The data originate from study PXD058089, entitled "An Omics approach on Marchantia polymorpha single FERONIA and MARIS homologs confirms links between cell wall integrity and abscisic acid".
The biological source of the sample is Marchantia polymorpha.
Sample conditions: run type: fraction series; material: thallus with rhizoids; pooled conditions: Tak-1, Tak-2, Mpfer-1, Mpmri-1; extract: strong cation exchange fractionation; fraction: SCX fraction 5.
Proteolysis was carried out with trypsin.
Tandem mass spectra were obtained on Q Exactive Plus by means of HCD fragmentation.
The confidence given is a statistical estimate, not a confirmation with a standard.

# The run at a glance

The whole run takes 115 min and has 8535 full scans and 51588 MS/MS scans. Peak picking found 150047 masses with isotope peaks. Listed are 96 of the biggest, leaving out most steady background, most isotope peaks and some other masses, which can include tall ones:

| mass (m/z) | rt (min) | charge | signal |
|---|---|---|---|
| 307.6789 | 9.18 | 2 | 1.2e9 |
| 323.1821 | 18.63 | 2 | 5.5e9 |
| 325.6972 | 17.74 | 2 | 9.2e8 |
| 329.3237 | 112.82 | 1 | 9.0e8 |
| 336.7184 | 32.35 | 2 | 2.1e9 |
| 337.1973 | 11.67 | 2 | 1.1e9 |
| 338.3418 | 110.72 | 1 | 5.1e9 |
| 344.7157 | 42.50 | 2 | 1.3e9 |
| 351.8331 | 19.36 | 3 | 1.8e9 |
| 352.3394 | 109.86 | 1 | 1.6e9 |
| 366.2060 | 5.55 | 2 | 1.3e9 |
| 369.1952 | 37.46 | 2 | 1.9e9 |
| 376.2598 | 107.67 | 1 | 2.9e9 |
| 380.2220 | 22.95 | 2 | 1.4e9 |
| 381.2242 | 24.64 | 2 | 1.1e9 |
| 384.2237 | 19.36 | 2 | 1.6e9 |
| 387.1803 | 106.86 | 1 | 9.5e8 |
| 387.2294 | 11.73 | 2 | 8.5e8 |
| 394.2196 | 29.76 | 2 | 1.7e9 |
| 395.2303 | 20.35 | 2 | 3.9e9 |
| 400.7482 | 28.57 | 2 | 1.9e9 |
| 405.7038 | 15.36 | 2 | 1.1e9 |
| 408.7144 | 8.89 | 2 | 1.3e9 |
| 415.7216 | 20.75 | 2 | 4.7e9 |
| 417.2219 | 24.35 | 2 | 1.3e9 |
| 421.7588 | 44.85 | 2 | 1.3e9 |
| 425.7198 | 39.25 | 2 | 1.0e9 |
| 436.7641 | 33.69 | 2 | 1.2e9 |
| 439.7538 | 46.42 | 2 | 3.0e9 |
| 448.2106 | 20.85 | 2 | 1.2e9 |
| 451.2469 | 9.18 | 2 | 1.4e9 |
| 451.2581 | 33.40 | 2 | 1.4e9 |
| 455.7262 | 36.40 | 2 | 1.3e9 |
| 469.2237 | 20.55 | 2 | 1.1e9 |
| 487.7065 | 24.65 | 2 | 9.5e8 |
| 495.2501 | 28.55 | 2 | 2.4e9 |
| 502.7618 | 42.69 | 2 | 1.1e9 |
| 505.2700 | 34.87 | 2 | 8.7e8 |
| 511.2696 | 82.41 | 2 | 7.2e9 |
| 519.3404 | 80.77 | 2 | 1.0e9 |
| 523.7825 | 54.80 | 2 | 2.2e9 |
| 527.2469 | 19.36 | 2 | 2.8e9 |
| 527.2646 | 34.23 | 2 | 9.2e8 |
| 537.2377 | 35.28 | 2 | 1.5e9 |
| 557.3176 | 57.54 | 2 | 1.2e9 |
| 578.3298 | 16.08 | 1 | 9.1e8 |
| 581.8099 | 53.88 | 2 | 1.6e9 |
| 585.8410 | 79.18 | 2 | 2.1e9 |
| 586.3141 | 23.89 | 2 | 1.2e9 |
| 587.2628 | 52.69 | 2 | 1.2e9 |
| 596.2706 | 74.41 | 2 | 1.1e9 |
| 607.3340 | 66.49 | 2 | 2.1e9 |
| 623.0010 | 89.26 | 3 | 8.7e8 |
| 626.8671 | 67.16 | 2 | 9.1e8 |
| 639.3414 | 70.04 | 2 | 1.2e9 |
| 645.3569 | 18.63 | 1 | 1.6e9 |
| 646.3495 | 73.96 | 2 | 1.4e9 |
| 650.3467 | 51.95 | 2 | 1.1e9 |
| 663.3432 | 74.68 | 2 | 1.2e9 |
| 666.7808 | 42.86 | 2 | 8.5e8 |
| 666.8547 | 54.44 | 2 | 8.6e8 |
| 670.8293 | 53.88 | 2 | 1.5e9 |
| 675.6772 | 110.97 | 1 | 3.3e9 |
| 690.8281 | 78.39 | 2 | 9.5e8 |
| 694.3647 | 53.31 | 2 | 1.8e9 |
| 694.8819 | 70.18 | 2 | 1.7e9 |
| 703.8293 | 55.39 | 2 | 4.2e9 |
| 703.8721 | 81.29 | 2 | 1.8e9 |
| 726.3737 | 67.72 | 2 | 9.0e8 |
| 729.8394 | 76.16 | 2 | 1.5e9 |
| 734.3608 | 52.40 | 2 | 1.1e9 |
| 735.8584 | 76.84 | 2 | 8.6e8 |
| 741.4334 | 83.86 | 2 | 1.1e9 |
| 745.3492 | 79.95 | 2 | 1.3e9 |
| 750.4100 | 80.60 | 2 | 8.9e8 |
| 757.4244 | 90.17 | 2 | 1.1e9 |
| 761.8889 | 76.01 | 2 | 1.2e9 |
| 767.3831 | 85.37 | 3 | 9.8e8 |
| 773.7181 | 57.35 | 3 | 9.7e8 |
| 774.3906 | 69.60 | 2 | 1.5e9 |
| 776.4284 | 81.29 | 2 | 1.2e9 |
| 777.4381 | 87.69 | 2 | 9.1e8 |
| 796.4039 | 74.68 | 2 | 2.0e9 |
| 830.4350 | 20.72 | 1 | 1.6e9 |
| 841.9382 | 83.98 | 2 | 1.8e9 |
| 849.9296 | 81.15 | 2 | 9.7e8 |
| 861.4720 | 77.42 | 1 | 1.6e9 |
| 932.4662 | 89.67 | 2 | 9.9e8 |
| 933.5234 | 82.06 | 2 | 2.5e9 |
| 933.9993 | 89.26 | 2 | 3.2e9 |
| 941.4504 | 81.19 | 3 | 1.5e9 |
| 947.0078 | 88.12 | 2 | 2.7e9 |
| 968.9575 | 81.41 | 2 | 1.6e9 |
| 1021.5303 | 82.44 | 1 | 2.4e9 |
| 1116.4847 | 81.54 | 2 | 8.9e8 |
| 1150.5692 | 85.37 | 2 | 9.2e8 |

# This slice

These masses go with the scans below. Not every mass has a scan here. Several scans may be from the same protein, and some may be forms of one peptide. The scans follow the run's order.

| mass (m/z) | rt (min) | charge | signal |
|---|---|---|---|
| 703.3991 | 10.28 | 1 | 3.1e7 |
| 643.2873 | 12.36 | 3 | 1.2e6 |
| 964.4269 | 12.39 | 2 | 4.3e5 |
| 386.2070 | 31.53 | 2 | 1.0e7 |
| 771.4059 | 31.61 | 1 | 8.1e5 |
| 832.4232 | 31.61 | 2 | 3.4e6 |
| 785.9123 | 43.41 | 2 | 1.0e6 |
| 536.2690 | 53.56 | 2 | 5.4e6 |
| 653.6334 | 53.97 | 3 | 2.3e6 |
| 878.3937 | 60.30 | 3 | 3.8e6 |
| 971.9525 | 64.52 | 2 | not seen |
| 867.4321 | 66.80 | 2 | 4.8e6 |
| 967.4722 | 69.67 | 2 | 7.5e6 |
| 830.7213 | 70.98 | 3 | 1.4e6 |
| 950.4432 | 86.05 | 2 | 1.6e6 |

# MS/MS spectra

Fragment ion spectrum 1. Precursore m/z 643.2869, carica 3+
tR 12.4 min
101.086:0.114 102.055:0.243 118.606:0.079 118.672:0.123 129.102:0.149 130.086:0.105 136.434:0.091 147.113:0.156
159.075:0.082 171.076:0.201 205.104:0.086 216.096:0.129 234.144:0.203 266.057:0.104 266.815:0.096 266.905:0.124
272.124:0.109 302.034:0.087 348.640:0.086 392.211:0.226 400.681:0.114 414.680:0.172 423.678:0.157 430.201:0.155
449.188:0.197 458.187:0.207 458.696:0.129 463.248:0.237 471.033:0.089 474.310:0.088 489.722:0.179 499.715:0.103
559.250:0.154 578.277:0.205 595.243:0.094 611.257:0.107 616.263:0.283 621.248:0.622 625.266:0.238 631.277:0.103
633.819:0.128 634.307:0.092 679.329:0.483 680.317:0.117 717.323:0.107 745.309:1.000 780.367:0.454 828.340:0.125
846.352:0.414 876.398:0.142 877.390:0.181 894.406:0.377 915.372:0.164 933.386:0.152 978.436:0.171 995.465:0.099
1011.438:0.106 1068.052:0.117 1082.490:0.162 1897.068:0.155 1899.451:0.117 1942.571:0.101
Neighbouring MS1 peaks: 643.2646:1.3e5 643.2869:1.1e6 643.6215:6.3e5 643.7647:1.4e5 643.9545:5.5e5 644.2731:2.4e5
Candidate: SRADEGETSTNTTDASASK
ID confidence: 99%
Matched peaks: 745.309 b7, 679.329 y7, 780.367 y8, 846.352 b8, 894.406 y9, 616.263 b6, 102.055 imm E, 625.266 b12²⁺, 463.248 y5, 392.211 y4, 458.187 b9-H2O²⁺, 578.277 y6, 234.144 y2, 877.390 y9-NH3, 489.722 y10-NH3²⁺, 414.680 b8-H2O²⁺, 978.436 y10-NH3, 915.372 b9-H2O, 1082.490 y11, 423.678 b8²⁺, 147.113 y1, 430.201 b4, 559.250 b5, 933.386 b9, 129.102 y1-H2O, 876.398 y9-H2O, 216.096 int. TN, 828.340 b8-H2O, 130.086 y1-NH3, 995.465 y10, 159.075 int. AS

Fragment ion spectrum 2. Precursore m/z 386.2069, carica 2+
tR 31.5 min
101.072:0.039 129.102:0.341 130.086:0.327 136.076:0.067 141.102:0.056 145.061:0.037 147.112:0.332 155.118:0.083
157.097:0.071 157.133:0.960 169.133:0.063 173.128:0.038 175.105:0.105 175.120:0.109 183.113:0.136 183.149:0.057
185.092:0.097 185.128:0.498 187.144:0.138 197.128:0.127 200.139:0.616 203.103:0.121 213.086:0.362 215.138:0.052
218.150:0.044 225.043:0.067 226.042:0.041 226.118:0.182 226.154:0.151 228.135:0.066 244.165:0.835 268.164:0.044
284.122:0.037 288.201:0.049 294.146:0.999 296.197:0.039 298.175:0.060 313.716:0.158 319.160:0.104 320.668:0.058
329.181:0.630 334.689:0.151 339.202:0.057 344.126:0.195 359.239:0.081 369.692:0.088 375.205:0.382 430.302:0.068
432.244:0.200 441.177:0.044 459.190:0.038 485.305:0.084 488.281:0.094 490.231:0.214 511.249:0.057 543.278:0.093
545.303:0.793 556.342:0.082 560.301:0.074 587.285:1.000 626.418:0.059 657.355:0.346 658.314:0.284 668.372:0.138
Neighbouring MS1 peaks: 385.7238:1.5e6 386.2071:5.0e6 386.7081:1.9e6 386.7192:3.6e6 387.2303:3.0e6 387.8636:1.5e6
Candidate: IAPDMPK
ID confidence: 99%
Matched peaks: 587.285 y5, 294.146 y5²⁺, 157.133 a2, 244.165 y2, 185.128 b2, 375.205 y3, 213.086 int. PD, 129.102 y1-H2O, 147.112 y1, 130.086 y1-NH3, 490.231 y4, 344.126 int. PDM, 226.154 y2-H2O, 185.092 int. PD-CO, 441.177 int. PDMP, 284.122 int. APD

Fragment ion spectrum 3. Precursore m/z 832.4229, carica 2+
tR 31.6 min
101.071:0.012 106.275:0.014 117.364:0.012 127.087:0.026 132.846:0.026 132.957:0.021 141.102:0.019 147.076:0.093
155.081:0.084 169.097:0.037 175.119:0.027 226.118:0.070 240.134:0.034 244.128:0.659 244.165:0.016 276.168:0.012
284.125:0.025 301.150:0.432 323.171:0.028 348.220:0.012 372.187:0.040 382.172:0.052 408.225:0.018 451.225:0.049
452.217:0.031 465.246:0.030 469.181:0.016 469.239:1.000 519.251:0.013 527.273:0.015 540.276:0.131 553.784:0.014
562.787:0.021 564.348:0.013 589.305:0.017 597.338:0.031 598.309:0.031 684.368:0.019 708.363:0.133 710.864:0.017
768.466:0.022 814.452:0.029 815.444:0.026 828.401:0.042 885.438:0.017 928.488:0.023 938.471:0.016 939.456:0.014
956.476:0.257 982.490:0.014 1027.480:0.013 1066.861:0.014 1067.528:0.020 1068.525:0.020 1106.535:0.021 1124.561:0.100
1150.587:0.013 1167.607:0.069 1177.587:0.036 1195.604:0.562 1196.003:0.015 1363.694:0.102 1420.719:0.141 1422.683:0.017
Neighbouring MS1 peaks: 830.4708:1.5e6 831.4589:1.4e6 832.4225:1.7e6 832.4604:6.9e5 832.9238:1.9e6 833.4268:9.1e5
Candidate: unknown

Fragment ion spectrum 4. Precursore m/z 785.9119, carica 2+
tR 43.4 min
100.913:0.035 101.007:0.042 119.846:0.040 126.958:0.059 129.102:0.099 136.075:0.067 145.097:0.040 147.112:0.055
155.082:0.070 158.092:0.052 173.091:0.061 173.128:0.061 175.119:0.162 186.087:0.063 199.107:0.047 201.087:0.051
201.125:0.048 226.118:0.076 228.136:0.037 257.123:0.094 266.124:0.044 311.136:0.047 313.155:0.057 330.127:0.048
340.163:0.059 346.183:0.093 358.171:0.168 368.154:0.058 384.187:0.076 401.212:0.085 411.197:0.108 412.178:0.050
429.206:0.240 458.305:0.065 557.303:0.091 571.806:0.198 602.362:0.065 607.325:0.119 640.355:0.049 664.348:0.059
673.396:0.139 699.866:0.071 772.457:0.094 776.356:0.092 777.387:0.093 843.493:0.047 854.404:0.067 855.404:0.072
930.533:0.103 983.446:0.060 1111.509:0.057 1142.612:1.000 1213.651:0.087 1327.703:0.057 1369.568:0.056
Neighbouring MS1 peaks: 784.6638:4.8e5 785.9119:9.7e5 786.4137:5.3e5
Candidate: ATANAPDSAVAGELKR
ID confidence: 99%
Matched peaks: 1142.612 y11, 429.206 b5, 571.806 y11²⁺, 358.171 b4, 175.119 y1, 673.396 y6, 607.325 y12²⁺, 411.197 b5-H2O, 930.533 y9, 772.457 y7, 257.123 int. ANA, 777.387 prec-NH3²⁺, 1213.651 y12, 401.212 a5, 226.118 b3-H2O, 699.866 y14²⁺, 155.082 b2-H2O, 602.362 y5, 186.087 int. AN, 173.091 b2, 664.348 y13²⁺, 340.163 b4-H2O, 1327.703 y13, 158.092 y1-NH3, 412.178 b5-NH3, 843.493 y8, 145.097 a2

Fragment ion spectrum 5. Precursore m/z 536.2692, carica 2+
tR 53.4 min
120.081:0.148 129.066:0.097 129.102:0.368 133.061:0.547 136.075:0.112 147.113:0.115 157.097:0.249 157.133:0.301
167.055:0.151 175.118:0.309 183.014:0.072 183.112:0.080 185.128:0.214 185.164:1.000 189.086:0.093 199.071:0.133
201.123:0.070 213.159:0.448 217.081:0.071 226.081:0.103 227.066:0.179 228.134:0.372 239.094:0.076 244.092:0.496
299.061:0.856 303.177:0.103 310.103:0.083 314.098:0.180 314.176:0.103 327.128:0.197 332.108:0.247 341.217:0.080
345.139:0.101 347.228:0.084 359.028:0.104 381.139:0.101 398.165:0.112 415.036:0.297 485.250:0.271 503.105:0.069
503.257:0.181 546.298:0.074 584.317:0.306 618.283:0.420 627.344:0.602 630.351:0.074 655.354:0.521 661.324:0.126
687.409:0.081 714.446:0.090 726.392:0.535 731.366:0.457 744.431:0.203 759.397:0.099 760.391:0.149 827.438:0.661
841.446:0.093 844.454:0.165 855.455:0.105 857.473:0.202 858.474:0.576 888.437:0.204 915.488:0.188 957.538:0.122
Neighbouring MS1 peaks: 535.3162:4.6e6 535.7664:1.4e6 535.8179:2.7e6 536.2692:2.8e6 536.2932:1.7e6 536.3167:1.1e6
Candidate: unassigned
Part of the spectrum fits: GVALLDAEQR (2+, m/z 536.29): 157.097 b2, 175.118 y1, 228.134 b3, 303.177 y2, 341.217 b4, 503.257 y4, 618.283 y5, 731.366 y6, 844.454 y7, 915.488 y8

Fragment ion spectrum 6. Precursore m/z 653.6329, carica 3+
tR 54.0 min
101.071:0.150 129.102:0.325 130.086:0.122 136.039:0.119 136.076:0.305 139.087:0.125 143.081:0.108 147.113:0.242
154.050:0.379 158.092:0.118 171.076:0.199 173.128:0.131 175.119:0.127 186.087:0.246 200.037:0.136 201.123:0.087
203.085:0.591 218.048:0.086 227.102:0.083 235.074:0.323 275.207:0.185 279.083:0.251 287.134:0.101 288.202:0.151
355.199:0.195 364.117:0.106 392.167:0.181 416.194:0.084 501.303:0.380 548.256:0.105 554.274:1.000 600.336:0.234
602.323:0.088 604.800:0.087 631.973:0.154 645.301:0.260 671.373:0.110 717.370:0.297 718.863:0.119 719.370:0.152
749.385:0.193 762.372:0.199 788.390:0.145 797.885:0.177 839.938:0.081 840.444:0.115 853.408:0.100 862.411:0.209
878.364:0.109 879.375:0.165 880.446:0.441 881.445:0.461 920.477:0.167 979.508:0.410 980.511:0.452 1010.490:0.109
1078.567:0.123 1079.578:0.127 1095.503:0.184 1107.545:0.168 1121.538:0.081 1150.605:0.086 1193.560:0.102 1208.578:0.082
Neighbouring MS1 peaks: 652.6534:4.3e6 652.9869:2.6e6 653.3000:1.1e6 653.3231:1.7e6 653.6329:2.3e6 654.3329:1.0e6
Candidate: SM(+15.99)EASDILGDDHAPEQVK with an M+1 precursor
ID confidence: 99%
Matched peaks: 129.102 y1-H2O, 235.074 b2, 147.113 y1, 600.336 y5, 862.411 y16²⁺, 171.076 b2-CH4SO, 762.372 y14²⁺, 1095.503 y10, 797.885 y15²⁺, 101.071 imm Q, 130.086 y1-NH3, 671.373 y6, 364.117 b3, 548.256 y10²⁺, 853.408 y16-H2O²⁺, 604.800 y11²⁺

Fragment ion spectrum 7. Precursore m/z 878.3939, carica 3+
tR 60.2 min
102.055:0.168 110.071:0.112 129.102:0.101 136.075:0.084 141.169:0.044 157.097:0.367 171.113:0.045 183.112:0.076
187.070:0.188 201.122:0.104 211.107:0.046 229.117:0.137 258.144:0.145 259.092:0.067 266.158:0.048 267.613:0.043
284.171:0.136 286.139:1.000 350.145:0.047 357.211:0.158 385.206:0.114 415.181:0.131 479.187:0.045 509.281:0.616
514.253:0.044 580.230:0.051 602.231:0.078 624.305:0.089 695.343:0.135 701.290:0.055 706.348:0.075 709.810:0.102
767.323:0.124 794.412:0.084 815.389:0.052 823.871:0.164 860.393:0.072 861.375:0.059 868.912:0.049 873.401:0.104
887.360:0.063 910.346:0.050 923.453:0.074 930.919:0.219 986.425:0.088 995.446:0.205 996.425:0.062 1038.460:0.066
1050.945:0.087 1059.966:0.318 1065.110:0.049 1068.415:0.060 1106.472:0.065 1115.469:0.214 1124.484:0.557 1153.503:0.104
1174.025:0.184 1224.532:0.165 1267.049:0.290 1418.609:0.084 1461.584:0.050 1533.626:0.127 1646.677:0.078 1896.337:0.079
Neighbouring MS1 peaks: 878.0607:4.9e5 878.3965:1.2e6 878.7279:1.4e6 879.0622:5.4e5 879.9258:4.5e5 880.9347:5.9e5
Candidate: VGEVEEEDVIDGHADDEVADGPAHK with an M+1 precursor
ID confidence: 99%
Matched peaks: 286.139 b3, 509.281 y5, 1124.484 y21²⁺, 157.097 b2, 1059.966 y20²⁺, 1267.049 y24²⁺, 930.919 y18²⁺, 1115.469 y21-H2O²⁺, 995.446 y19²⁺, 187.070 int. GE, 1174.025 y22²⁺, 102.055 imm E, 1224.532 y12, 823.871 y16²⁺, 357.211 a4, 258.144 a3, 229.117 int. EV, 284.171 y2, 695.343 y7, 415.181 int. GEVE, 767.323 y15²⁺, 385.206 b4, 110.071 imm H, 201.122 int. EV-CO, 1153.503 y11, 873.401 y17²⁺, 709.810 y14²⁺, 129.102 a2, 624.305 y6, 986.425 b9, 1050.945 y20-H2O²⁺, 794.412 y8, 1418.609 y14, 923.453 y9, 259.092 int. EE, 887.360 b8, 266.158 y2-H2O, 211.107 int. EV-H2O, 171.113 int. VA, 514.253 b5

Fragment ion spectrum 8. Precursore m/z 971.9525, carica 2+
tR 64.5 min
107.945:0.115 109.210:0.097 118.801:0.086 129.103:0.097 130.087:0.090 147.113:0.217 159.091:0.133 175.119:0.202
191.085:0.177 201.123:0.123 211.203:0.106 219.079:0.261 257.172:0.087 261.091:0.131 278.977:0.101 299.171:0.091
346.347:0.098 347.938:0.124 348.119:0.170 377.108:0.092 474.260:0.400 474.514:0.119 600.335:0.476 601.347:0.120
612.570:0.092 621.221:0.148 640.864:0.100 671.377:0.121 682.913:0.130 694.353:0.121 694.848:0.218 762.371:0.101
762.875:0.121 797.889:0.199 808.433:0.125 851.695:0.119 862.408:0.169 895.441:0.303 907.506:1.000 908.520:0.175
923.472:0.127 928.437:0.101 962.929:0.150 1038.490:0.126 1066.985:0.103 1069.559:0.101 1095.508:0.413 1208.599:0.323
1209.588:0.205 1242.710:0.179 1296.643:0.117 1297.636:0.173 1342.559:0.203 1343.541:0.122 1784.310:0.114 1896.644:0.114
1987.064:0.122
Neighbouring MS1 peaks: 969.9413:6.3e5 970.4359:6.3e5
Candidate: SMEASDILGDDHAPEQVK with an M+1 precursor
ID confidence: 99%
Matched peaks: 600.335 y5, 1095.508 y10, 1208.599 y11, 219.079 b2, 147.113 y1, 1342.559 b13, 797.889 y15²⁺, 191.085 a2, 348.119 b3, 862.408 y16²⁺, 962.929 prec-NH3²⁺, 621.221 b6, 1038.490 y9, 808.433 y7, 671.377 y6, 762.875 y14²⁺ isotope, 762.371 y14²⁺, 129.103 y1-H2O, 130.087 y1-NH3

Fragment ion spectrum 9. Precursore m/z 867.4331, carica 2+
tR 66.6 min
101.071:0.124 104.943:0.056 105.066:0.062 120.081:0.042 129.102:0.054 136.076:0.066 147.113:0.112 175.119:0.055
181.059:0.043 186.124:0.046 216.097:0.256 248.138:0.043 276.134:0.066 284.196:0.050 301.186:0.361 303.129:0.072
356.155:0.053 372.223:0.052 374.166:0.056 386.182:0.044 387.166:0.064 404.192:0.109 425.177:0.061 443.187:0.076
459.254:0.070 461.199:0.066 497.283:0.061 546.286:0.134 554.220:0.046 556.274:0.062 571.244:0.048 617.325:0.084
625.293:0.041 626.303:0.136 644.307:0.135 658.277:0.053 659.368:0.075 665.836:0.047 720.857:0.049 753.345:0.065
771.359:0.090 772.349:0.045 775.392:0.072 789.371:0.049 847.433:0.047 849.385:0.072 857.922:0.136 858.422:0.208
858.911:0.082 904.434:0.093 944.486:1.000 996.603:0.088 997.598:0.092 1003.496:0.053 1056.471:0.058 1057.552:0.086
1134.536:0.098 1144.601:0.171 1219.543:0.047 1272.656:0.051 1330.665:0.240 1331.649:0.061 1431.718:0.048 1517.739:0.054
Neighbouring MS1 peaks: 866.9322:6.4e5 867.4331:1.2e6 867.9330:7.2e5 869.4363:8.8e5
Candidate: SQSGTQSLPGMLSSAPGK with an M+1 precursor
ID confidence: 99%
Matched peaks: 944.486 y10, 301.186 y3, 216.097 b2, 858.422 prec-NH3²⁺, 1144.601 y12, 857.922 prec-H2O²⁺, 546.286 y6, 101.071 imm Q, 147.113 y1, 771.359 b8-H2O, 443.187 b5-H2O, 659.368 y7, 303.129 b3, 459.254 y5, 461.199 b5, 1056.471 b11-H2O, 374.166 int. QSGT, 129.102 y1-H2O, 658.277 b7-H2O, 372.223 y4, 1272.656 y13, 789.371 b8, 571.244 b6-H2O, 847.433 y9, 186.124 y2-H2O, 772.349 b8-NH3

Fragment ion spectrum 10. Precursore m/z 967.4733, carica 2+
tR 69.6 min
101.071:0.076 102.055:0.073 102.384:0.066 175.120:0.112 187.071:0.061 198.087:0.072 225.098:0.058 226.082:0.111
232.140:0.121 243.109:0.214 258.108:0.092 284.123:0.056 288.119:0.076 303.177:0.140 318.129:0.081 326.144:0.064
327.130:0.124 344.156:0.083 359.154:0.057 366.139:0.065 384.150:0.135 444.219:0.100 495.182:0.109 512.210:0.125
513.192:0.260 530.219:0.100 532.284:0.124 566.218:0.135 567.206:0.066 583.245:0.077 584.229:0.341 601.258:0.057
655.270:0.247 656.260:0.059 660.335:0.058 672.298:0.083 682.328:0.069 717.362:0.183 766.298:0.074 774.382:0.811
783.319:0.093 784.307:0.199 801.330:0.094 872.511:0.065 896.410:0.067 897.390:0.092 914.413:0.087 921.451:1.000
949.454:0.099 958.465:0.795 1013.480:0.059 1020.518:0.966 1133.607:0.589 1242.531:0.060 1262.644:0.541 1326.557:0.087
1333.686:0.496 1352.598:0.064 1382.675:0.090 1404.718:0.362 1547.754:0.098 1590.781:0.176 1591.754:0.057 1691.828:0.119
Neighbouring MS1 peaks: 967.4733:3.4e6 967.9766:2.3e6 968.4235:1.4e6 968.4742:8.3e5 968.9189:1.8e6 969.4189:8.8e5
Candidate: QNTGEAAEIVFGGQTQAGR
ID confidence: 99%
Matched peaks: 921.451 y9, 1020.518 y10, 774.382 y8, 958.465 prec-H2O²⁺, 1133.607 y11, 1262.644 y12, 1333.686 y13, 1404.718 y14, 584.229 b6-NH3, 513.192 b5-NH3, 655.270 b7-NH3, 243.109 b2, 784.307 b8-NH3, 717.362 y7, 1590.781 y16, 303.177 y3, 384.150 b4-NH3, 512.210 b5-H2O, 327.130 b3-NH3, 532.284 y5, 232.140 y2, 1691.828 y17, 175.120 y1, 226.082 b2-NH3, 530.219 b5, 801.330 b8, 783.319 b8-H2O, 258.108 int. GEA, 897.390 b9-NH3, 914.413 b9, 344.156 b3, 672.298 b7, 583.245 b6-H2O, 101.071 a1, 288.119 int. TGE, 102.055 imm E, 896.410 b9-H2O, 326.144 b3-H2O, 187.071 int. GE, 1013.480 b10, 660.335 y6, 225.098 b2-H2O, 359.154 int. TGEA, 601.258 b6

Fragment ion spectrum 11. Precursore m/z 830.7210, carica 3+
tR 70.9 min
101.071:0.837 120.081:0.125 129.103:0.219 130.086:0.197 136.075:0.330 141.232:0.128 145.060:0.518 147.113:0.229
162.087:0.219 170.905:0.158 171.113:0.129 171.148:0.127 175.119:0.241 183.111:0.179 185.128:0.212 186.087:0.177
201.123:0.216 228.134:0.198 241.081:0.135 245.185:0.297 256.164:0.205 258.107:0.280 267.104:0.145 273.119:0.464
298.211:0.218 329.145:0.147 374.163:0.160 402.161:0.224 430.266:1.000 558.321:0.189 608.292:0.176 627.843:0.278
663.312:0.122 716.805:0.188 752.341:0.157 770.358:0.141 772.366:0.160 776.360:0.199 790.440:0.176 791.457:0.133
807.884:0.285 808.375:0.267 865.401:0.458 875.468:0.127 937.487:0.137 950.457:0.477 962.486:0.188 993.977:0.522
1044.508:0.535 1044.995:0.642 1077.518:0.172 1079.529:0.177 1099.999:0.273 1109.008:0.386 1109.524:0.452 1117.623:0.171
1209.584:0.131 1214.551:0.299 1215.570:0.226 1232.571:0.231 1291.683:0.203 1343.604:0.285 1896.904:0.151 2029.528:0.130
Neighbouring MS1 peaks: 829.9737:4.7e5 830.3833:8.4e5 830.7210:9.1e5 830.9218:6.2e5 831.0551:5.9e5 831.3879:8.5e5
Candidate: SGQETSGLDASIEHDSSMVQPSVK with an M+1 precursor
ID confidence: 99%
Matched peaks: 430.266 y4, 101.071 imm Q, 1044.508 y20²⁺, 993.977 y19²⁺, 145.060 b2, 950.457 y18²⁺, 273.119 b3, 865.401 y16²⁺, 1109.008 y21²⁺, 1343.604 y12, 807.884 y15²⁺, 258.107 int. QE, 1099.999 y21-H2O²⁺, 147.113 y1, 402.161 b4, 129.103 y1-H2O, 201.123 int. SI, 228.134 int. VQ, 130.086 y1-NH3, 558.321 y5, 962.486 y9, 183.111 int. SI-H2O, 186.087 int. GQ, 1077.518 y10, 772.366 y14²⁺, 374.163 a4, 171.113 int. GL, 875.468 y8, 663.312 y12-H2O²⁺

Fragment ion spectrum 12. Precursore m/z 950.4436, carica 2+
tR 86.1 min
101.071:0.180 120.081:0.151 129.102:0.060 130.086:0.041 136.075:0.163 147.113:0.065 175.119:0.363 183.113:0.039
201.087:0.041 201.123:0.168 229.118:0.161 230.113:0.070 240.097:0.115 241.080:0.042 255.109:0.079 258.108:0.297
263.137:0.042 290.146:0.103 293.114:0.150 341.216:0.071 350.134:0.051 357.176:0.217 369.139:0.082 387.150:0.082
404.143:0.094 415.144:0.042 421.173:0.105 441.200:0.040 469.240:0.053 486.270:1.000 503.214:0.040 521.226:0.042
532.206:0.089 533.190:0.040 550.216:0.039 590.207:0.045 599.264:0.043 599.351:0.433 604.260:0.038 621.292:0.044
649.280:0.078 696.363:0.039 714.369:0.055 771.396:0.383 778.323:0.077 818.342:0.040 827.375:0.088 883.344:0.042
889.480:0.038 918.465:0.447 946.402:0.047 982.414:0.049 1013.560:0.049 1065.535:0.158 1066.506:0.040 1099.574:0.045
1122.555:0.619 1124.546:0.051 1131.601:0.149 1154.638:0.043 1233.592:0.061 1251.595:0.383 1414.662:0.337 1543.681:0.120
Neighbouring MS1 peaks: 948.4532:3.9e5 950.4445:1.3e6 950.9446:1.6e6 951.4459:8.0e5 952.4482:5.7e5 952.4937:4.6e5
Candidate: VEQEYEGFFGDIPVDR
ID confidence: 99%
Matched peaks: 486.270 y4, 1122.555 y10, 918.465 y8, 599.351 y5, 1251.595 y11, 771.396 y7, 175.119 y1, 1414.662 y12, 258.108 int. EQ, 357.176 b3, 101.071 imm Q, 201.123 a2, 136.075 imm Y, 229.118 b2, 1065.535 y9, 120.081 imm F, 293.114 int. EY, 240.097 int. EQ-H2O, 421.173 int. QEY, 290.146 y2, 827.375 y14-H2O²⁺, 387.150 int. EQE, 369.139 int. EQE-H2O, 649.280 b5, 778.323 b6, 230.113 int. EQ-CO, 1233.592 y11-H2O, 469.240 y4-NH3, 350.134 int. YEG, 982.414 b8, 696.363 y6-H2O, 550.216 int. EQEY

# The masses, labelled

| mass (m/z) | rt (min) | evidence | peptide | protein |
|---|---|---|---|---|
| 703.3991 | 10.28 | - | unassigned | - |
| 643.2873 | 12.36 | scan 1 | SRADEGETSTNTTDASASK | Uncharacterized protein (A0A176VIT5) |
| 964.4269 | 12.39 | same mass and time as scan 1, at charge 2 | SRADEGETSTNTTDASASK | Uncharacterized protein (A0A176VIT5) |
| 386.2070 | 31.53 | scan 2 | IAPDMPK | DFDF domain-containing protein (A0A176VMD4) |
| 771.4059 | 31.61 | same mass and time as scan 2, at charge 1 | IAPDMPK | DFDF domain-containing protein (A0A176VMD4) |
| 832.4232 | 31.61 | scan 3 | unassigned | - |
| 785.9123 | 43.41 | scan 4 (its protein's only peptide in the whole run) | ATANAPDSAVAGELKR | Glabrous enhancer-binding protein-like DBD domain-containing protein (A0A176WC51) (rests on one peptide) |
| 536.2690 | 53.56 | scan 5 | unassigned | - |
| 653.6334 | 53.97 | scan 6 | SM(+15.99)EASDILGDDHAPEQVK with an M+1 precursor | Uncharacterized protein (A0A176VIT5) |
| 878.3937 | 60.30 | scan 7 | VGEVEEEDVIDGHADDEVADGPAHK with an M+1 precursor | DFDF domain-containing protein (A0A176VMD4) |
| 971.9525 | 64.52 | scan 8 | SMEASDILGDDHAPEQVK with an M+1 precursor | Uncharacterized protein (A0A176VIT5) |
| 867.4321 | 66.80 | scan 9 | SQSGTQSLPGMLSSAPGK with an M+1 precursor | DFDF domain-containing protein (A0A176VMD4) |
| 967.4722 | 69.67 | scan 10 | QNTGEAAEIVFGGQTQAGR | Rieske domain-containing protein (A0A176VST2) |
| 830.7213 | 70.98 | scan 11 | SGQETSGLDASIEHDSSMVQPSVK with an M+1 precursor | Uncharacterized protein (A0A176VIT5) |
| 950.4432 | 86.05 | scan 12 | VEQEYEGFFGDIPVDR | Uncharacterized protein (A0A176VIT5) |

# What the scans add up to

- Scans 1, 6, 8, 11 and 12: 4 peptides of Uncharacterized protein (AXG93_3960s1220, A0A176VIT5). These scans cover residues 447-464, 470-485, 490-508 and 541-564 of its 593 residues.
- Scans 2, 7 and 9: 3 peptides of DFDF domain-containing protein (AXG93_2116s1060, A0A176VMD4). These scans cover residues 360-377 and 494-525 of its 617 residues.